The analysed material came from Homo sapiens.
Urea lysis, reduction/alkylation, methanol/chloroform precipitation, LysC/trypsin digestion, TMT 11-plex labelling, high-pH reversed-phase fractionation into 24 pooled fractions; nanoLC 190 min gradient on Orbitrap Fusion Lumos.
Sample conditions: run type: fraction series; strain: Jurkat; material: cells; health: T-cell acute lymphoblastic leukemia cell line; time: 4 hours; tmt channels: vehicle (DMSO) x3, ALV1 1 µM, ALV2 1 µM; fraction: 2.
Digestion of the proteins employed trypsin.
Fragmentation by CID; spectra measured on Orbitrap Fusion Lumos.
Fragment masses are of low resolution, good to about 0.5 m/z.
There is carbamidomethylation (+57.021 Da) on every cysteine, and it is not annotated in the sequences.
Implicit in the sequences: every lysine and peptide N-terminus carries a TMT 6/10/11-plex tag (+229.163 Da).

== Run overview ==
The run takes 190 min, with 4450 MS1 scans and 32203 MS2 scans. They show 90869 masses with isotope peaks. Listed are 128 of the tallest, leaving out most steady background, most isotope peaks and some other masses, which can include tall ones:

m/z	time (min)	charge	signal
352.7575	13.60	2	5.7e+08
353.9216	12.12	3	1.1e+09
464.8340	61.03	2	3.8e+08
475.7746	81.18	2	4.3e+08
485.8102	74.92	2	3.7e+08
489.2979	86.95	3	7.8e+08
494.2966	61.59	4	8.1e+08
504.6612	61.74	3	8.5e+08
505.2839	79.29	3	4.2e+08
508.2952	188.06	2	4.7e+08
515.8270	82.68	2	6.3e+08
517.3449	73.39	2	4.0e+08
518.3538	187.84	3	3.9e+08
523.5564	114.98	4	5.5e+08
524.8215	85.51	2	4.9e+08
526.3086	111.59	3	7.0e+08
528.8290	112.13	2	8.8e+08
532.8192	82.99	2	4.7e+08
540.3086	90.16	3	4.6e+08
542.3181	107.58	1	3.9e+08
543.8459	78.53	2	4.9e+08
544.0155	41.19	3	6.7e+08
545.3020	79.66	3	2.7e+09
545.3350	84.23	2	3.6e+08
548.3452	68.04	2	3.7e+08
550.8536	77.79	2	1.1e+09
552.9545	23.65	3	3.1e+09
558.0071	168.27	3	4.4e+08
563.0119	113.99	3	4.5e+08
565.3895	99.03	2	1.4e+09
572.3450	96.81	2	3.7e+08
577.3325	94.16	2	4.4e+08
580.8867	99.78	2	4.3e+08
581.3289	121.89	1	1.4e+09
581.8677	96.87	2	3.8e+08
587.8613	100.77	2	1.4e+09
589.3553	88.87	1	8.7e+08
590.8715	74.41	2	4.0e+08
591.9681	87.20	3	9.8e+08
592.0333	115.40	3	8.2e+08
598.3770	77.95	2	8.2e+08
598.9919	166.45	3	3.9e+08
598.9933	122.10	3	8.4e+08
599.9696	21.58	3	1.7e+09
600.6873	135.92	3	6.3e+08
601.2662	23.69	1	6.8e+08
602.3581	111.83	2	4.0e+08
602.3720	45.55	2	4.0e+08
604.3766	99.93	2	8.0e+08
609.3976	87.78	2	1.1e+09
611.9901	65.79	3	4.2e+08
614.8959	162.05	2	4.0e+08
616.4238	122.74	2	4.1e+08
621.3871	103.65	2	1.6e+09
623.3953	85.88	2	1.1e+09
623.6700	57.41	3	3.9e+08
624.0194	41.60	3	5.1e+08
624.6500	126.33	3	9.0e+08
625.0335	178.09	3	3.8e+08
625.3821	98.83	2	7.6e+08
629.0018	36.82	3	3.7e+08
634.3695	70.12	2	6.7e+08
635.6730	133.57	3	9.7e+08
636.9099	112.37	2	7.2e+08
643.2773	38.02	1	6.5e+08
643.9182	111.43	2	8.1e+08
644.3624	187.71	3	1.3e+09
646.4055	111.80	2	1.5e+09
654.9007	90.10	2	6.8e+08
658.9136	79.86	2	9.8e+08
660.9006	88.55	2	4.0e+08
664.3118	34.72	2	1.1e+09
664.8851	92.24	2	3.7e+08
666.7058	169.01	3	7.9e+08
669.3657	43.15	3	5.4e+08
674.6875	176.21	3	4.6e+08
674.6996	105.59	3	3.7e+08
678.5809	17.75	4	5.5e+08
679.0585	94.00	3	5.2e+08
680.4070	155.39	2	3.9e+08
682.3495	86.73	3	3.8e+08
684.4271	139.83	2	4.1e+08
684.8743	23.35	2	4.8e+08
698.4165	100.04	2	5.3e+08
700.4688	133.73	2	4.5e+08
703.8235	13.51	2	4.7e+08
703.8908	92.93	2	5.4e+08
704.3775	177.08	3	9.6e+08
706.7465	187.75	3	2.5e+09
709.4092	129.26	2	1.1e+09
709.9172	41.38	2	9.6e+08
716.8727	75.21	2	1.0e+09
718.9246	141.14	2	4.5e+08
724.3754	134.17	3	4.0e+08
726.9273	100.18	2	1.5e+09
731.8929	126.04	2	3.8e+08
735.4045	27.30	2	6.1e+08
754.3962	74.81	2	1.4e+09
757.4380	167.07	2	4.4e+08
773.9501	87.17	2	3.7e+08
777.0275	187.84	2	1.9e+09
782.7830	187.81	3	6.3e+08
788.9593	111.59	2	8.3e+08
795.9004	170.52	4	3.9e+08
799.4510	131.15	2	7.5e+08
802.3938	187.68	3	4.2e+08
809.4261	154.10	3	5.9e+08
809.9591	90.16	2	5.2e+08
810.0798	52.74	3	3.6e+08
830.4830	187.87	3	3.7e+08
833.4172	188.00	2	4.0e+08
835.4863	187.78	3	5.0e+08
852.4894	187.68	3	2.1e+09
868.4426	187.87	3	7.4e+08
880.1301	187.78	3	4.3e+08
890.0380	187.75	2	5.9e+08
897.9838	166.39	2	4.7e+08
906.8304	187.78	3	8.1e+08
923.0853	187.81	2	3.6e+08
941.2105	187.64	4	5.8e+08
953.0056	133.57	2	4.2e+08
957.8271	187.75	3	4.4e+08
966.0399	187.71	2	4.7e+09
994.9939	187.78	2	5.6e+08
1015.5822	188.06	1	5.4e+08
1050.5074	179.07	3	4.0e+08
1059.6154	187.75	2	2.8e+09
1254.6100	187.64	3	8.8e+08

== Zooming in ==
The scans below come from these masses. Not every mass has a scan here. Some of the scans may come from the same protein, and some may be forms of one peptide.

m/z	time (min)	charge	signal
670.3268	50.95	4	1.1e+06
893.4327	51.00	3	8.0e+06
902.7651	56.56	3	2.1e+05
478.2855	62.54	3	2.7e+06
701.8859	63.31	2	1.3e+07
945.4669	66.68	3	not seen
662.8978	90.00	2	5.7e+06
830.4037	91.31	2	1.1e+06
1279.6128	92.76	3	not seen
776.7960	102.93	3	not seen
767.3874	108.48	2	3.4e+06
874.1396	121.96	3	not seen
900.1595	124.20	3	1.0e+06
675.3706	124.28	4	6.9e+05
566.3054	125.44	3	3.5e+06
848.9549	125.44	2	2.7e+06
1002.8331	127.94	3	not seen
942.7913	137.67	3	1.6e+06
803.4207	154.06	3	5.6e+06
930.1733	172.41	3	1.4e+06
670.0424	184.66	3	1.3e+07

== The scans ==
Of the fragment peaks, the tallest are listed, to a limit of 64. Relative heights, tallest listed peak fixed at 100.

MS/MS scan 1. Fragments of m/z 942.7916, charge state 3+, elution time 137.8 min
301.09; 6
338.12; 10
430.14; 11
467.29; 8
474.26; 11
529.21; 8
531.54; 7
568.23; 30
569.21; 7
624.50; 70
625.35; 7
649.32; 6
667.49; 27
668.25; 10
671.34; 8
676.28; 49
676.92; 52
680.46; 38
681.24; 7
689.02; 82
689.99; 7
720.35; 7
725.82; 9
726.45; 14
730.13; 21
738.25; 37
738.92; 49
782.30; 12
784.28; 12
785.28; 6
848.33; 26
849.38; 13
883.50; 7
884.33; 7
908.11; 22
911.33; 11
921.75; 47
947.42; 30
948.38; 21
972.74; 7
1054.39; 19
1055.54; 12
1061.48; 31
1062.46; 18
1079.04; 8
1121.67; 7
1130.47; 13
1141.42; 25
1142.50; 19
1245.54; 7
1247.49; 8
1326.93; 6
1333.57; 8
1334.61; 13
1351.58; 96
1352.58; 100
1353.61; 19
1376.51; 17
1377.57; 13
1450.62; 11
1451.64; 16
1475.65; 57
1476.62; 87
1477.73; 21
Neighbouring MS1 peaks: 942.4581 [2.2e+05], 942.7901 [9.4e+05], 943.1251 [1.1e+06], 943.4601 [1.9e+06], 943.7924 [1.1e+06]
Sequence: SATCAQVNWEVPLSNGTDVTEYR
Probability: 99%
Source protein: Fibronectin type-III domain-containing protein 3A (FNDC3A, Q9Y2H6)
Annotation: 338.12 -> y2, 467.29 -> y3, 474.26 -> b7++, 568.23 -> y4, 569.21 -> y4 isotope, 676.28 -> y12++, 720.35 -> b5, 725.82 -> y13++, 738.25 -> b11++, 782.30 -> y6, 848.33 -> b6, 849.38 -> b6 isotope, 947.42 -> b7, 948.38 -> b7 isotope, 972.74 -> b16++, 1054.39 -> y9, 1055.54 -> y9 isotope, 1061.48 -> b8, 1062.46 -> b8 isotope, 1130.47 -> b19++, 1141.42 -> y10, 1142.50 -> y10 isotope, 1245.54 -> b21++, 1247.49 -> b9, 1333.57 -> y12-H2O, 1351.58 -> y12, 1352.58 -> y12 isotope, 1376.51 -> b10, 1377.57 -> b10 isotope, 1450.62 -> y13, 1475.65 -> b11

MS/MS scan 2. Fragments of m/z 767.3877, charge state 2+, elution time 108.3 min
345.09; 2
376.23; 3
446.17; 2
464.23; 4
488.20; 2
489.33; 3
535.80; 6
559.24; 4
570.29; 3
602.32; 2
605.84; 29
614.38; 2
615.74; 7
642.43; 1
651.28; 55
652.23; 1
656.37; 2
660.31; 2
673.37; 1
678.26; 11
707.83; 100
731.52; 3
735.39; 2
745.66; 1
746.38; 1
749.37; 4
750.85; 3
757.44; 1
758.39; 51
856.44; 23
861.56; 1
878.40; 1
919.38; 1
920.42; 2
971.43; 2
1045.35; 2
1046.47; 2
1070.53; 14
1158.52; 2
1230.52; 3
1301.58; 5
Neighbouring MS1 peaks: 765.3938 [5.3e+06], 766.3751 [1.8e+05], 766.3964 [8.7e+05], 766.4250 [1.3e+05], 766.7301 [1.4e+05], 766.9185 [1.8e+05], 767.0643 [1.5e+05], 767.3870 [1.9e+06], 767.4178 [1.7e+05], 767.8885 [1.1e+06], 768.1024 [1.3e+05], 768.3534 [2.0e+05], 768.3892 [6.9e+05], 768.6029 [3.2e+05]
Sequence: EEPATVDVCALT
Probability: 99%
Source protein: 2-oxoglutarate and iron-dependent oxygenase domain-containing protein 2 (OGFOD2, Q6N063)
Annotation: 464.23 -> y4, 488.20 -> b2, 656.37 -> b4, 660.31 -> y6-H2O, 678.26 -> y6, 758.39 -> p-H2O++, 856.44 -> b6, 971.43 -> b7, 1046.47 -> y10, 1070.53 -> b8, 1230.52 -> b9, 1301.58 -> b10

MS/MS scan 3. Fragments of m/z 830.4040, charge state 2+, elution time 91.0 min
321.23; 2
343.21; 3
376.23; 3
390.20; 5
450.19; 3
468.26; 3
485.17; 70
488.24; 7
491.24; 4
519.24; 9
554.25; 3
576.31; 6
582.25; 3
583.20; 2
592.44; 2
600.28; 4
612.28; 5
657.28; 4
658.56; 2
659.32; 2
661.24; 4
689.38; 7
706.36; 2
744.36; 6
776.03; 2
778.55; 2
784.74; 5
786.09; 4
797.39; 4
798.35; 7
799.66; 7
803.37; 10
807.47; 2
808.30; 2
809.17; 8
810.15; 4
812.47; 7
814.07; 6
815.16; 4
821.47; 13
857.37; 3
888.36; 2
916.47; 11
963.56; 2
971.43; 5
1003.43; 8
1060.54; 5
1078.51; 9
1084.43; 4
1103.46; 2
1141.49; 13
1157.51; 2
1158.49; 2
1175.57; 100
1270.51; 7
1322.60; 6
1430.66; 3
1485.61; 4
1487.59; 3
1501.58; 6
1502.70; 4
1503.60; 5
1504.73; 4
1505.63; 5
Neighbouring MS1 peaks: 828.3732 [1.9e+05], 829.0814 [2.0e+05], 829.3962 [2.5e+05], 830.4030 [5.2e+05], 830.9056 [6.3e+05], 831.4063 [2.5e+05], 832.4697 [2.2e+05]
Sequence: CEGINISGN[Deamidated]FYR
Probability: 99%
Source protein: Large ribosomal subunit protein uL13 (RPL13A, P40429)
Annotation: 321.23 -> y2-NH3, 390.20 -> b1, 468.26 -> y3-NH3, 485.17 -> y3, 491.24 -> a2, 519.24 -> b2, 576.31 -> b3, 582.25 -> y4-H2O, 600.28 -> y4, 657.28 -> y5, 689.38 -> b4, 744.36 -> y6, 803.37 -> b5, 821.47 -> p-H2O++, 857.37 -> y7, 916.47 -> b6, 971.43 -> y8, 1003.43 -> b7, 1060.54 -> b8, 1141.49 -> y10, 1157.51 -> b9-H2O, 1175.57 -> b9, 1270.51 -> y11, 1322.60 -> b10, 1485.61 -> b11

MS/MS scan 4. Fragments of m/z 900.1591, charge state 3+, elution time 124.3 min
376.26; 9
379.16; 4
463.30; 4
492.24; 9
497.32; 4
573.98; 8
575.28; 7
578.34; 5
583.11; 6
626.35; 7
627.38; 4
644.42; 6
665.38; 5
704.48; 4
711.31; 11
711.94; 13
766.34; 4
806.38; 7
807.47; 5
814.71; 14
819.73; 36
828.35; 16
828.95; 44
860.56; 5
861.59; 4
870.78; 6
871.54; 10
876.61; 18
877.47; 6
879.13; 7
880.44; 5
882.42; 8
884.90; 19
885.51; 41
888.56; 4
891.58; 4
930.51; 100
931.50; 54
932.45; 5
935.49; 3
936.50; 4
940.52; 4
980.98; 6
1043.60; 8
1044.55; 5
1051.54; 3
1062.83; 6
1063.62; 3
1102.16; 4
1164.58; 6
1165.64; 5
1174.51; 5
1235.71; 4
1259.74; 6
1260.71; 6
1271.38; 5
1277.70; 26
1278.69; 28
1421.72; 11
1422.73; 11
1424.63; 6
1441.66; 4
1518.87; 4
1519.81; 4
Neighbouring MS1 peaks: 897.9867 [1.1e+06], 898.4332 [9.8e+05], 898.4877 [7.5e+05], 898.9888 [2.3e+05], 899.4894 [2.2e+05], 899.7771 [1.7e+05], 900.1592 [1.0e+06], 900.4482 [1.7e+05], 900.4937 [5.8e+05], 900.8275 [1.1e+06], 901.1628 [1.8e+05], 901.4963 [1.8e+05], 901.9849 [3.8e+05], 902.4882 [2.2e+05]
Sequence: PGIFYQQTLPGSHIPEEAQK
Probability: 99%
Source protein: Centrosome-associated protein ALMS1 (ALMS1, Q8TCU4)
Annotation: 376.26 -> y1, 497.32 -> b3, 575.28 -> y3, 626.35 -> b4-H2O, 644.42 -> b4, 704.48 -> y4, 711.31 -> y11++, 828.35 -> b13++, 882.42 -> y14++, 884.90 -> b14++, 930.51 -> y6, 931.50 -> y6 isotope, 935.49 -> b6, 1043.60 -> y7, 1044.55 -> y7 isotope, 1164.58 -> b8, 1165.64 -> b8 isotope, 1259.74 -> b9-H2O, 1260.71 -> b9-NH3, 1277.70 -> b9, 1421.72 -> y11, 1422.73 -> y11 isotope, 1518.87 -> b12, 1519.81 -> b12 isotope

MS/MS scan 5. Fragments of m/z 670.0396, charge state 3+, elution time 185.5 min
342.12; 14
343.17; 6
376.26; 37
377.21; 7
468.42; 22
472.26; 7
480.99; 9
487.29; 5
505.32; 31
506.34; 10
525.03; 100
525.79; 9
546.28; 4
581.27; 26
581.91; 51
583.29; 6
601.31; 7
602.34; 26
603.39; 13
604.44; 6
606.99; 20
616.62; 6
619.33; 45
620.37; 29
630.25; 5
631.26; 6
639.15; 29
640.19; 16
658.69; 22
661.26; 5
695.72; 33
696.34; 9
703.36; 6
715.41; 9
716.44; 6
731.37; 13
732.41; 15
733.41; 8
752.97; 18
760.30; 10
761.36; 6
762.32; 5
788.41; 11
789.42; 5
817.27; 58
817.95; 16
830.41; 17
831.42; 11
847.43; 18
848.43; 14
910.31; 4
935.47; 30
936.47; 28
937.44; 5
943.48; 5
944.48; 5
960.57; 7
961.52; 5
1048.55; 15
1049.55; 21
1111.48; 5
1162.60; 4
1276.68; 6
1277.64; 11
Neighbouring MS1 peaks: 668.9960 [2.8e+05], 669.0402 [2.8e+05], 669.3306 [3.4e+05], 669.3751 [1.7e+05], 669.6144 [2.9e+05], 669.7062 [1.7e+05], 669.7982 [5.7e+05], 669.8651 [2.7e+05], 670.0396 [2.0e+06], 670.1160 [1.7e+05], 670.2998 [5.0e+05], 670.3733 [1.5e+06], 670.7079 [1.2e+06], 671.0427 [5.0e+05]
Sequence: EGDTVGFLLDLNEK
Probability: 99%
Source protein: RING finger and SPRY domain-containing protein 1 (RSPRY1, Q96DX4)
Annotation: 376.26 -> y1, 377.21 -> y1 isotope, 468.42 -> b7++, 480.99 -> y6++, 487.29 -> y2-H2O, 505.32 -> y2, 506.34 -> y2 isotope, 525.03 -> b8++, 581.27 -> b9++, 601.31 -> y3-H2O, 619.33 -> y3, 639.15 -> b10++ or y9++, 695.72 -> b11++, 703.36 -> a5, 715.41 -> y4-NH3, 731.37 -> b5, 732.41 -> y4, 733.41 -> y4 isotope, 788.41 -> b6, 789.42 -> b6 isotope, 817.27 -> b13++, 830.41 -> y5-NH3, 831.42 -> y5-NH3 isotope, 847.43 -> y5, 935.47 -> b7, 943.48 -> y6-NH3, 960.57 -> y6, 961.52 -> y6 isotope, 1048.55 -> b8, 1276.68 -> b10, 1277.64 -> y9

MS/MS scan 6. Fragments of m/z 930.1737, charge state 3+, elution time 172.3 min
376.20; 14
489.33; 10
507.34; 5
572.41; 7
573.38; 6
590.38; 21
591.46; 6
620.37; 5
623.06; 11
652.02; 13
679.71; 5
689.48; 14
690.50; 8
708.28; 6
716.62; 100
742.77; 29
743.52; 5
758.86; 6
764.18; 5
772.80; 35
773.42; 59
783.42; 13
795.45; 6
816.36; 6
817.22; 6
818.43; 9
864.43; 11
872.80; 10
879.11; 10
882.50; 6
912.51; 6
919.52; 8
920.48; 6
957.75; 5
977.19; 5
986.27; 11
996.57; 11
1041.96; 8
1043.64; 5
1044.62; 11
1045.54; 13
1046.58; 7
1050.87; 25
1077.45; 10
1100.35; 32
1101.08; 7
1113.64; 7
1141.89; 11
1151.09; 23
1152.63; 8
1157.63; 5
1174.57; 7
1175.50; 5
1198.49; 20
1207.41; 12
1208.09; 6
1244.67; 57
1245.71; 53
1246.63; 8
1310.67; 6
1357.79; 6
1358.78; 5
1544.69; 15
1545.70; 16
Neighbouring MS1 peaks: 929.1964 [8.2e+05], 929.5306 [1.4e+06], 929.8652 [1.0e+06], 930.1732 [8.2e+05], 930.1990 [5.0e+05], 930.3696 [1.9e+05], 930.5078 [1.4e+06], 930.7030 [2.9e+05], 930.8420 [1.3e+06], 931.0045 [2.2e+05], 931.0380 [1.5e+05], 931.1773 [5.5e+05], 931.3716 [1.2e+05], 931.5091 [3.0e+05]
Sequence: EHSVISYEQELPDLTEVTLK
Probability: 99%
Source protein: Centrosome-associated protein ALMS1 (ALMS1, Q8TCU4)
Annotation: 376.20 -> y1, 489.33 -> y2, 572.41 -> y3-H2O, 590.38 -> y3, 591.46 -> y3 isotope, 623.06 -> y9++, 652.02 -> b9++, 689.48 -> y4, 690.50 -> y4 isotope, 716.62 -> b10++, 772.80 -> b11++, 795.45 -> b5, 818.43 -> y5, 864.43 -> b6-H2O, 872.80 -> y13++, 879.11 -> b13++, 882.50 -> b6, 919.52 -> y6, 920.48 -> y6 isotope, 986.27 -> b15++, 1041.96 -> b16-NH3++ or b16-H2O++, 1045.54 -> b7, 1046.58 -> b7 isotope, 1050.87 -> b16++, 1100.35 -> b17++, 1174.57 -> b8, 1175.50 -> b8 isotope, 1207.41 -> b19++, 1244.67 -> y9, 1245.71 -> y9 isotope, 1357.79 -> y10, 1358.78 -> y10 isotope, 1544.69 -> b11, 1545.70 -> b11 isotope

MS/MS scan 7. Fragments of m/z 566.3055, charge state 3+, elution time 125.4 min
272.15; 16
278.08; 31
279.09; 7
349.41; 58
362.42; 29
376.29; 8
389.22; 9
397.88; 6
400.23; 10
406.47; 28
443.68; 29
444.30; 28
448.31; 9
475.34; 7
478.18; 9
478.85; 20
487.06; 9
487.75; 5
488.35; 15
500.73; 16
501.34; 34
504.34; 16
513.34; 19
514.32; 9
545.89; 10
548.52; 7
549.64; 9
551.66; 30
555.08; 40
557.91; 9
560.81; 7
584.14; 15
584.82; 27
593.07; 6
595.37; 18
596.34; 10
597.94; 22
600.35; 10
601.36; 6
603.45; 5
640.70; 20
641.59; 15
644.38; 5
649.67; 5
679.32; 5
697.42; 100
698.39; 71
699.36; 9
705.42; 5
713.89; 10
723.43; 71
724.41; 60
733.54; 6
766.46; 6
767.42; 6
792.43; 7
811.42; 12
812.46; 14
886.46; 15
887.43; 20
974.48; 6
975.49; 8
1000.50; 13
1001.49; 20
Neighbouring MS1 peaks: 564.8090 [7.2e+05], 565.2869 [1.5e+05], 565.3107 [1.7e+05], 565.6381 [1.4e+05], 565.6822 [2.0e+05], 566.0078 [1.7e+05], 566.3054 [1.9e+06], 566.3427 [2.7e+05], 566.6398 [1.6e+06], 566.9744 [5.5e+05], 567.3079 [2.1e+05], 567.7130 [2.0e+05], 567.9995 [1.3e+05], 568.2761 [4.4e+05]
Sequence: FAFQYNPSLQPR
Probability: 99%
Source protein: Neurofibromin (NF1, P21359)
Annotation: 272.15 -> y2, 349.41 -> y6++, 400.23 -> y3, 406.47 -> y7++, 448.31 -> b2, 487.75 -> y8++, 500.73 -> b6++, 513.34 -> y4, 549.64 -> b7++, 551.66 -> y9++, 593.07 -> b8++, 595.37 -> b3, 600.35 -> y5, 697.42 -> y6, 705.42 -> b4-H2O, 723.43 -> b4, 811.42 -> y7, 886.46 -> b5, 974.48 -> y8, 1000.50 -> b6

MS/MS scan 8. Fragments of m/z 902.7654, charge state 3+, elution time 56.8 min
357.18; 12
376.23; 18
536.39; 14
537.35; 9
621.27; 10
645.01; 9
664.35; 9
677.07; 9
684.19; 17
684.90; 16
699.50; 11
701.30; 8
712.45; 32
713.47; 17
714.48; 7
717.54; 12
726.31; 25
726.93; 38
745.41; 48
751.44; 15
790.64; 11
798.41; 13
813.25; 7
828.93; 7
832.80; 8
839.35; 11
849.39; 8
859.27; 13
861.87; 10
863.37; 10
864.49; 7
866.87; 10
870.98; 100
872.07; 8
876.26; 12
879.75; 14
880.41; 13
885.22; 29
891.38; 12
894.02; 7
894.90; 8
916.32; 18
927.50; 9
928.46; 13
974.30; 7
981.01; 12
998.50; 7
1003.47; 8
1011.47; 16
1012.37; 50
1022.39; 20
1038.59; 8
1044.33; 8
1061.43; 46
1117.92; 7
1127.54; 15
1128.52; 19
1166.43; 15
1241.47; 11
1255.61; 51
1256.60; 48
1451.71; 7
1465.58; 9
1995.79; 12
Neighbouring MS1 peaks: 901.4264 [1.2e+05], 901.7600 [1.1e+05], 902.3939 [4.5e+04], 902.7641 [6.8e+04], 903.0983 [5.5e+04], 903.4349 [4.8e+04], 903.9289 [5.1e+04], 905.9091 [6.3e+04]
Sequence: NEPEVEAEQPLCS[Formyl]SQSQCK
Probability: 80%
Also possible: NEPEVEAEQPLCSS[Formyl]QSQCK [10%]
Source protein: Gem-associated protein 5 (GEMIN5, Q8TEQ6)
Annotation under the best match: 376.23 -> y1 or y4++, 536.39 -> y2, 621.27 -> y8++, 664.35 -> y3, 677.07 -> b10++, 699.50 -> b4, 717.54 -> y10-H2O++, 726.31 -> y10++, 751.44 -> y4, 790.64 -> y11++, 798.41 -> b5, 813.25 -> b12++, 861.87 -> b13-H2O++, 870.98 -> b13++, 927.50 -> b6, 998.50 -> b7, 1022.39 -> b16++, 1117.92 -> y17++, 1127.54 -> b8, 1166.43 -> b18++, 1241.47 -> y8, 1255.61 -> b9, 1256.60 -> b9 isotope, 1451.71 -> y10

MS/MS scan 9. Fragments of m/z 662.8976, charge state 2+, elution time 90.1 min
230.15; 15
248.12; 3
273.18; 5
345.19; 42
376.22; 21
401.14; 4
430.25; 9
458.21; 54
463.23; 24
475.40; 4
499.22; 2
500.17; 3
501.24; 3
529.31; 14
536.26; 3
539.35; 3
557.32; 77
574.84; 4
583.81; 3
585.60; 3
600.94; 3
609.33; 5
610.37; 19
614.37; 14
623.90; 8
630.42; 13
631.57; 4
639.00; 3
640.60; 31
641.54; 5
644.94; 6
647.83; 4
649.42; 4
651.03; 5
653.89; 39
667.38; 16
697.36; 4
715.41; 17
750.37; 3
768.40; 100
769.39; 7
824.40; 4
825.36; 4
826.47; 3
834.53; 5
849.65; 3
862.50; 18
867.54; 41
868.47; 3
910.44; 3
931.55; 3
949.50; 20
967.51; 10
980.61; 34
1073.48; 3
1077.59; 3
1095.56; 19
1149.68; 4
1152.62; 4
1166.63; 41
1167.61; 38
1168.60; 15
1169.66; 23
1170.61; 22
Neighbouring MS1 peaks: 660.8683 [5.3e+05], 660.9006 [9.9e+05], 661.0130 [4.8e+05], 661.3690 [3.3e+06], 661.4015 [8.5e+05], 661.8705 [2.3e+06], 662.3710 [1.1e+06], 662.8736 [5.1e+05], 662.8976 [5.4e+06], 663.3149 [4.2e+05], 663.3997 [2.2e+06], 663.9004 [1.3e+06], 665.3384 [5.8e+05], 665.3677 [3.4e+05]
Sequence: DLVTGFSK
Probability: 99%
Source protein: U11/U12 small nuclear ribonucleoprotein 35 kDa protein (SNRNP35, Q16560)
Annotation: 345.19 -> b1, 376.22 -> y1, 430.25 -> a2, 458.21 -> b2, 463.23 -> y2, 529.31 -> a3, 539.35 -> b3-H2O, 557.32 -> b3, 610.37 -> y3, 630.42 -> a4, 649.42 -> y4-H2O, 653.89 -> p-H2O++, 667.38 -> y4, 697.36 -> b5-H2O, 715.41 -> b5, 750.37 -> y5-H2O, 768.40 -> y5, 769.39 -> y5 isotope, 834.53 -> a6, 862.50 -> b6, 867.54 -> y6, 868.47 -> y6 isotope, 931.55 -> b7-H2O, 949.50 -> b7, 980.61 -> y7

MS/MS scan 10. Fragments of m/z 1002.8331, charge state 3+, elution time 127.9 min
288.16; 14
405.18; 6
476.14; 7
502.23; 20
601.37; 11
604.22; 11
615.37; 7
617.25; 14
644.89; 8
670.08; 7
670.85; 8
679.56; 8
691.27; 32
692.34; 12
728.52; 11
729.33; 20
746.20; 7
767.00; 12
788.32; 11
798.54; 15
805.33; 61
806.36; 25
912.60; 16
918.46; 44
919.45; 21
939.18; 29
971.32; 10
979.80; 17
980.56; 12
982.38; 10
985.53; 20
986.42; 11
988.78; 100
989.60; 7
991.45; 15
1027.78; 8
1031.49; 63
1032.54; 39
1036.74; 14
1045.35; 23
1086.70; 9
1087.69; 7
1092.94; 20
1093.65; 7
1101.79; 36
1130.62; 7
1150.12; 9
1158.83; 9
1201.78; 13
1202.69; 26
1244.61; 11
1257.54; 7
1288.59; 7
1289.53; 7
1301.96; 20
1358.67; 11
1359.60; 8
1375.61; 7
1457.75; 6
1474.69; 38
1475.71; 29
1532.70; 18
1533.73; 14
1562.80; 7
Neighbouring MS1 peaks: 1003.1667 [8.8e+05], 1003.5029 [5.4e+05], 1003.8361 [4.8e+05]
Sequence: LIDNLNSSDSSVSSNNVLLNSQADDR
Probability: 99%
Source protein: Centrosome-associated protein ALMS1 (ALMS1, Q8TCU4)
Annotation: 405.18 -> y3, 476.14 -> y4, 601.37 -> b9++, 604.22 -> y5, 644.89 -> b10++, 691.27 -> y6, 692.34 -> y6 isotope, 767.00 -> y14++, 788.32 -> y7-NH3, 798.54 -> b5, 805.33 -> y7, 806.36 -> y7 isotope, 912.60 -> b6, 918.46 -> y8, 919.45 -> y8 isotope, 939.18 -> b16++, 988.78 -> b17++, 1031.49 -> y9, 1032.54 -> y9 isotope, 1045.35 -> b18++, 1086.70 -> b8, 1087.69 -> b8 isotope, 1101.79 -> b19++, 1130.62 -> y10, 1158.83 -> b20++, 1244.61 -> y11, 1288.59 -> b10, 1289.53 -> b10 isotope, 1301.96 -> b23++, 1358.67 -> y12, 1359.60 -> y12 isotope, 1375.61 -> b11, 1457.75 -> b12-NH3, 1474.69 -> b12, 1475.71 -> b12 isotope, 1532.70 -> y14, 1533.73 -> y14 isotope

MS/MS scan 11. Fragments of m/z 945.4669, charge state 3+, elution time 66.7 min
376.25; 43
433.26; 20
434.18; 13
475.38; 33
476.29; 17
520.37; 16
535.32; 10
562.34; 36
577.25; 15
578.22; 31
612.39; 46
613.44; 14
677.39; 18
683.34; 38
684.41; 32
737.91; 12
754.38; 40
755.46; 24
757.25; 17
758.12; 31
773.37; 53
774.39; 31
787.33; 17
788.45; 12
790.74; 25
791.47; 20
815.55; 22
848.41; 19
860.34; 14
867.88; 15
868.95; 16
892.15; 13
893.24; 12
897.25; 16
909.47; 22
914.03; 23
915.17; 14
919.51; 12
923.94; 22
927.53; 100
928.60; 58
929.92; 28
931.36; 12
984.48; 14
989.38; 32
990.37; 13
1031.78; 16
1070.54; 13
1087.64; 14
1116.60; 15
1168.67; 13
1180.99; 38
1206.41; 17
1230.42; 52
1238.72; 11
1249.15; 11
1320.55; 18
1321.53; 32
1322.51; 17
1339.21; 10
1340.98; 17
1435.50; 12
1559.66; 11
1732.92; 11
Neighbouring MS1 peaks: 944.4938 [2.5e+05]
Sequence: EEEGVSESEDGGGSSVDSLAAHVK picked at isotope +1
Probability: 99%
Source protein: Centrosome-associated protein ALMS1 (ALMS1, Q8TCU4)
Annotation: 376.25 -> y1, 475.38 -> y2, 535.32 -> y8++, 612.39 -> y3, 613.44 -> y3 isotope, 683.34 -> y4, 754.38 -> y5, 755.46 -> y5 isotope, 757.25 -> y14++, 773.37 -> b5, 774.39 -> b5 isotope, 860.34 -> b6, 914.03 -> y17-H2O++, 931.36 -> b17-H2O++, 989.38 -> b7, 990.37 -> b7 isotope, 1168.67 -> y9, 1320.55 -> b10

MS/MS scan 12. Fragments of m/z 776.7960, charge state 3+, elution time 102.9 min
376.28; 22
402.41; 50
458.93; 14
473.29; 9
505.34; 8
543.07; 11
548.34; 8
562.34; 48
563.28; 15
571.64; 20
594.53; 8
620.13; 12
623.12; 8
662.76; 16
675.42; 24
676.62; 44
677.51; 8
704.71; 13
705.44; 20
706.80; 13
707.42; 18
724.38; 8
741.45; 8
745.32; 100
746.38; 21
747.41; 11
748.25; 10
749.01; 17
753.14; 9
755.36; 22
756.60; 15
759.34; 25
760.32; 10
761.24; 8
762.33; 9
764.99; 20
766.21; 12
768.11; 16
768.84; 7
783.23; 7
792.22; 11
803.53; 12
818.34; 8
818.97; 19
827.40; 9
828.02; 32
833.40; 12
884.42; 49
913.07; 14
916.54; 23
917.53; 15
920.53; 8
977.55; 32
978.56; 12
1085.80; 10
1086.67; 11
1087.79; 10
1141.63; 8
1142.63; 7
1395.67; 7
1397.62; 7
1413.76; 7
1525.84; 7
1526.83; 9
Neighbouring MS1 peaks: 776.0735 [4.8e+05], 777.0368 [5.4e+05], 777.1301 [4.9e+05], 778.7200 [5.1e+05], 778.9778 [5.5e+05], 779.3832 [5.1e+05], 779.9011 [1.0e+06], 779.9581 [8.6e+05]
Sequence: KTDIPAGPLGSSALGEK
Probability: 99%
Source protein: Centrosome-associated protein ALMS1 (ALMS1, Q8TCU4)
Annotation: 376.28 -> y1, 402.41 -> b3++, 458.93 -> b4++, 505.34 -> y2, 543.07 -> b6++, 562.34 -> y3, 563.28 -> y3 isotope, 571.64 -> b7++, 594.53 -> y10++, 620.13 -> b8++, 623.12 -> y11++, 675.42 -> y4, 676.62 -> b9++, 706.80 -> y13++, 792.22 -> b12++, 803.53 -> b3, 818.97 -> b13-NH3++ or b13-H2O++, 827.40 -> b13++, 833.40 -> y6, 884.42 -> b14++, 916.54 -> b4, 917.53 -> b4 isotope, 920.53 -> y7, 977.55 -> y8, 978.56 -> y8 isotope, 1141.63 -> b7, 1142.63 -> b7 isotope, 1395.67 -> y13-NH3, 1525.84 -> y14

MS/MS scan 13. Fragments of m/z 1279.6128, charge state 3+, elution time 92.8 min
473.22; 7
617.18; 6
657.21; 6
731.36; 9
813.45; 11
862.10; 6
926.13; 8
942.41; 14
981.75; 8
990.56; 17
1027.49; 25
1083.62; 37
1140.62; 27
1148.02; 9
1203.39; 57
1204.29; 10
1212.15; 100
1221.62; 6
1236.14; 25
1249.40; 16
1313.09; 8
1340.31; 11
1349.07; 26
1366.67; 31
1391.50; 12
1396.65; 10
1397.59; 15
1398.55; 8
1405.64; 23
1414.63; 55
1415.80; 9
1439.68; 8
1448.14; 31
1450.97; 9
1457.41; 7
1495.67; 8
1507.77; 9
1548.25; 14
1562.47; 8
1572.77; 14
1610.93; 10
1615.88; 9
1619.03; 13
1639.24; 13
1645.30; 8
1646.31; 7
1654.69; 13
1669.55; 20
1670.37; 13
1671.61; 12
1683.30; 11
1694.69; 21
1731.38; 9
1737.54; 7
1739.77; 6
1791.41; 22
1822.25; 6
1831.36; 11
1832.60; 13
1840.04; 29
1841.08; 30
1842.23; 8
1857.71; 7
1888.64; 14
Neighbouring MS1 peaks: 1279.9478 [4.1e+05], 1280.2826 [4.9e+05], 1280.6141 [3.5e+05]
Sequence: ENSGPVENGVSDQEGEEQAREPELPCGLAPAVSR
Probability: 99%
Source protein: Gem-associated protein 5 (GEMIN5, Q8TEQ6)
Annotation: 473.22 -> b2, 617.18 -> b4, 813.45 -> b6, 862.10 -> y16++, 926.13 -> y17++, 942.41 -> b7, 990.56 -> y18++, 1027.49 -> y10, 1083.62 -> y20++, 1140.62 -> y11, 1148.02 -> y21++, 1212.15 -> y22++, 1236.14 -> b21++, 1313.09 -> y24++, 1349.07 -> b23++, 1366.67 -> y13, 1391.50 -> y26++, 1396.65 -> b12-H2O or b24-H2O++, 1397.59 -> b12-NH3, 1398.55 -> b12-NH3 isotope, 1405.64 -> b24++, 1414.63 -> b12, 1415.80 -> b12 isotope, 1448.14 -> y27++, 1495.67 -> y14, 1562.47 -> y29++ or b27++, 1610.93 -> y30++, 1619.03 -> b28++, 1639.24 -> y31++, 1654.69 -> b29++ or b14-NH3, 1694.69 -> b30-NH3++ or b30-H2O++, 1739.77 -> y33++, 1857.71 -> b16

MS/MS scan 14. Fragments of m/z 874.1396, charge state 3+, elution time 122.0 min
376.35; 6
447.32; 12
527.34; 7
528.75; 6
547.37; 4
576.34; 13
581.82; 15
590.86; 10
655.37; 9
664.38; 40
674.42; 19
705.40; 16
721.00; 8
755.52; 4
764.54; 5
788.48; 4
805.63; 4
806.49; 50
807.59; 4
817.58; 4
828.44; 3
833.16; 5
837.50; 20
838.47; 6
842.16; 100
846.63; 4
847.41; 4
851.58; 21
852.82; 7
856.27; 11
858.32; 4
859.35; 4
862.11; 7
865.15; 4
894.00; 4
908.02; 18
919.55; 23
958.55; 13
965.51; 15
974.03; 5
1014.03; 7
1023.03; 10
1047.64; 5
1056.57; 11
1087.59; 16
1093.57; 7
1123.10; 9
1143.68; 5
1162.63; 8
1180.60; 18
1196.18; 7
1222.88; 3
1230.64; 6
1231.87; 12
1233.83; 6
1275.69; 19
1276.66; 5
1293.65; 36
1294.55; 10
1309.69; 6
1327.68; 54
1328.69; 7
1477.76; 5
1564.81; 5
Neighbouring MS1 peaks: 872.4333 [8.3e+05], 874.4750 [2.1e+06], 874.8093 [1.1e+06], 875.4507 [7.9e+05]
Sequence: PSIFYQQSLPSSHLTEEAK
Probability: 99%
Source protein: Centrosome-associated protein ALMS1 (ALMS1, Q8TCU4)
Annotation: 376.35 -> y1, 447.32 -> y2, 527.34 -> b3, 528.75 -> y7++, 576.34 -> y3, 590.86 -> b8++, 655.37 -> y10-H2O++, 664.38 -> y10++, 674.42 -> b4, 705.40 -> y4, 721.00 -> y11++, 755.52 -> y12-H2O++, 764.54 -> y12++, 788.48 -> y5-H2O, 806.49 -> y5, 807.59 -> y5 isotope, 828.44 -> y13++, 837.50 -> b5, 838.47 -> b5 isotope, 851.58 -> b13++, 908.02 -> b14++, 919.55 -> y6, 958.55 -> b15++, 965.51 -> b6, 974.03 -> y15++, 1014.03 -> b16-H2O++, 1023.03 -> b16++, 1047.64 -> y16++, 1056.57 -> y7, 1087.59 -> b17++, 1093.57 -> b7, 1123.10 -> b18++, 1143.68 -> y8, 1162.63 -> b8-H2O, 1180.60 -> b8, 1230.64 -> y9, 1275.69 -> b9-H2O, 1293.65 -> b9, 1294.55 -> b9 isotope, 1309.69 -> y10-H2O, 1327.68 -> y10, 1328.69 -> y10 isotope, 1477.76 -> b11, 1564.81 -> b12

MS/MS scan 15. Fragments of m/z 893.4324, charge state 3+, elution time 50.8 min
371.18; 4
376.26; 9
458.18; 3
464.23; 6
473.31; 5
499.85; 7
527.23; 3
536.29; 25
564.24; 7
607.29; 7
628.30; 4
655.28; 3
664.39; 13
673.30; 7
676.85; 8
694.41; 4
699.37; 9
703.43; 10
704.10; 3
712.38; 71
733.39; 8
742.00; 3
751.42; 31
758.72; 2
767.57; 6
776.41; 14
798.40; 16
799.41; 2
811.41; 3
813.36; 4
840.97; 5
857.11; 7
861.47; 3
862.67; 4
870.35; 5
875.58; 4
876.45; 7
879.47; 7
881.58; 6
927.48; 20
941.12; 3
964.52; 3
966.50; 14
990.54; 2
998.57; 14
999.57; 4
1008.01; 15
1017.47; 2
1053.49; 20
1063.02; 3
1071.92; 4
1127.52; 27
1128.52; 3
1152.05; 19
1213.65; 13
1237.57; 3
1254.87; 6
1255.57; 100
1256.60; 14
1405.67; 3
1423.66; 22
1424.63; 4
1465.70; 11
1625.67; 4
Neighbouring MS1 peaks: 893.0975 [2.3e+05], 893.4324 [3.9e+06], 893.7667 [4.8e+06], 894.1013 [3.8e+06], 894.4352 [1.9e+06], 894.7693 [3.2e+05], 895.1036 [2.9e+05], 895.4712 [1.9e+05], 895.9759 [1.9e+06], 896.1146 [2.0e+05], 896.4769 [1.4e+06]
Sequence: NEPEVEAEQPLCSSQSQCK
Probability: 99%
Source protein: Gem-associated protein 5 (GEMIN5, Q8TEQ6)
Annotation: 376.26 -> y1, 473.31 -> b2, 527.23 -> y7++, 536.29 -> y2, 607.29 -> y8++, 628.30 -> b9++, 664.39 -> y3, 676.85 -> b10++, 699.37 -> b4, 703.43 -> y10-H2O++, 712.38 -> y10++, 733.39 -> b11++ or y4-H2O, 751.42 -> y4, 776.41 -> y11++, 798.40 -> b5, 799.41 -> b5 isotope, 813.36 -> b12++, 840.97 -> y12++, 857.11 -> b13++, 861.47 -> y5-H2O, 876.45 -> y13++, 879.47 -> y5, 927.48 -> b6, 941.12 -> y14++, 964.52 -> b15++, 966.50 -> y6, 990.54 -> y15++, 998.57 -> b7, 999.57 -> b7 isotope, 1008.01 -> b16++, 1053.49 -> y7, 1063.02 -> b17-H2O++, 1071.92 -> b17++, 1127.52 -> b8, 1128.52 -> b8 isotope, 1152.05 -> b18++, 1213.65 -> y8, 1237.57 -> b9-H2O, 1255.57 -> b9, 1256.60 -> b9 isotope, 1405.67 -> y10-H2O, 1423.66 -> y10, 1424.63 -> y10 isotope, 1465.70 -> b11, 1625.67 -> b12

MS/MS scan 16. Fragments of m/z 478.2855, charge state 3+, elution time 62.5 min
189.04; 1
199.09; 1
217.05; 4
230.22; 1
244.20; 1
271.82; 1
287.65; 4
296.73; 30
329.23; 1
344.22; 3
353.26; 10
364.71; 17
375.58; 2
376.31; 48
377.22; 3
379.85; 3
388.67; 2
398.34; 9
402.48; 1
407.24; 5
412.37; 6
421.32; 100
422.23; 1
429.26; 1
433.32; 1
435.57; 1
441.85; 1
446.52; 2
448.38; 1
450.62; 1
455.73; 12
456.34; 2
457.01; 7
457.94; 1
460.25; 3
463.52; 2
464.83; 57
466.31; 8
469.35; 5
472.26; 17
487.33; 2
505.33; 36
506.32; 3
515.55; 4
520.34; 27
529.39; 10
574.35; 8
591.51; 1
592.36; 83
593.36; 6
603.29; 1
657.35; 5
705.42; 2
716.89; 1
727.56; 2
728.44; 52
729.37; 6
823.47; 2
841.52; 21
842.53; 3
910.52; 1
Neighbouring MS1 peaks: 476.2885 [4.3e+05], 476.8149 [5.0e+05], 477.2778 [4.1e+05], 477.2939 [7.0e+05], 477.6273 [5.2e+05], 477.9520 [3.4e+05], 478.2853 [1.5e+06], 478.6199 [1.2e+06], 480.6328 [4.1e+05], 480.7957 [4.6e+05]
Sequence: AQLDAISEK
Probability: 99%
Source protein: Nondiscriminating glutamyl-tRNA synthetase EARS2, mitochondrial (EARS2, Q5JPH6)
Annotation: 296.73 -> y3++, 344.22 -> y4-H2O++, 353.26 -> y4++, 364.71 -> b5++, 376.31 -> y1, 377.22 -> y1 isotope, 379.85 -> y5-H2O++, 421.32 -> b6++, 446.52 -> y6++, 455.73 -> b7-H2O++, 464.83 -> b7++, 472.26 -> p-H2O+++, 505.33 -> y2, 506.32 -> y2 isotope, 520.34 -> b8-H2O++, 529.39 -> b8++, 574.35 -> y3-H2O, 592.36 -> y3, 593.36 -> y3 isotope, 657.35 -> b4, 728.44 -> b5, 729.37 -> b5 isotope, 841.52 -> b6, 842.53 -> b6 isotope

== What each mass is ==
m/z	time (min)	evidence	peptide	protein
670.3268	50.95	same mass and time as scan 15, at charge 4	NEPEVEAEQPLCSSQSQCK	GEMIN5
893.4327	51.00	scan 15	NEPEVEAEQPLCSSQSQCK	GEMIN5
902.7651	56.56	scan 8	NEPEVEAEQPLCS[Formyl]SQSQCK (site uncertain)	GEMIN5
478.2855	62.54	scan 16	AQLDAISEK	EARS2
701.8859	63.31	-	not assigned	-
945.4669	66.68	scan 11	EEEGVSESEDGGGSSVDSLAAHVK picked at isotope +1	ALMS1
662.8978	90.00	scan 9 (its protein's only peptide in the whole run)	DLVTGFSK	SNRNP35 (rests on one peptide)
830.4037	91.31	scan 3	CEGINISGN[Deamidated]FYR	RPL13A
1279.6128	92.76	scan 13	ENSGPVENGVSDQEGEEQAREPELPCGLAPAVSR	GEMIN5
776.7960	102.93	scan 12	KTDIPAGPLGSSALGEK	ALMS1
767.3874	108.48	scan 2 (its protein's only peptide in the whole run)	EEPATVDVCALT	OGFOD2 (rests on one peptide)
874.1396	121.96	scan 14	PSIFYQQSLPSSHLTEEAK	ALMS1
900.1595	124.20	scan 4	PGIFYQQTLPGSHIPEEAQK	ALMS1
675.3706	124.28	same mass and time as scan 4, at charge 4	PGIFYQQTLPGSHIPEEAQK	ALMS1
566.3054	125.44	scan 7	FAFQYNPSLQPR	NF1
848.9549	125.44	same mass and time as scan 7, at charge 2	FAFQYNPSLQPR	NF1
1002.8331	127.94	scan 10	LIDNLNSSDSSVSSNNVLLNSQADDR	ALMS1
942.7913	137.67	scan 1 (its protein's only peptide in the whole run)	SATCAQVNWEVPLSNGTDVTEYR	FNDC3A (rests on one peptide)
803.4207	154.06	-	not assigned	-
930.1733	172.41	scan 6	EHSVISYEQELPDLTEVTLK	ALMS1
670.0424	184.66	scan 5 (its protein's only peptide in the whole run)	EGDTVGFLLDLNEK	RSPRY1 (rests on one peptide)

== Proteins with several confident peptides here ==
- Scans 4, 6, 10, 11, 12 and 14: 6 peptides of Centrosome-associated protein ALMS1 (ALMS1, Q8TCU4). These scans cover residues 1198-1217, 1293-1311, 1607-1623, 1855-1874, 2205-2230 and 2461-2484 of its 4168 residues.
- Scans 8, 13 and 15: 2 peptides of Gem-associated protein 5 (GEMIN5, Q8TEQ6). These scans cover residues 768-801 and 1404-1422 of its 1508 residues.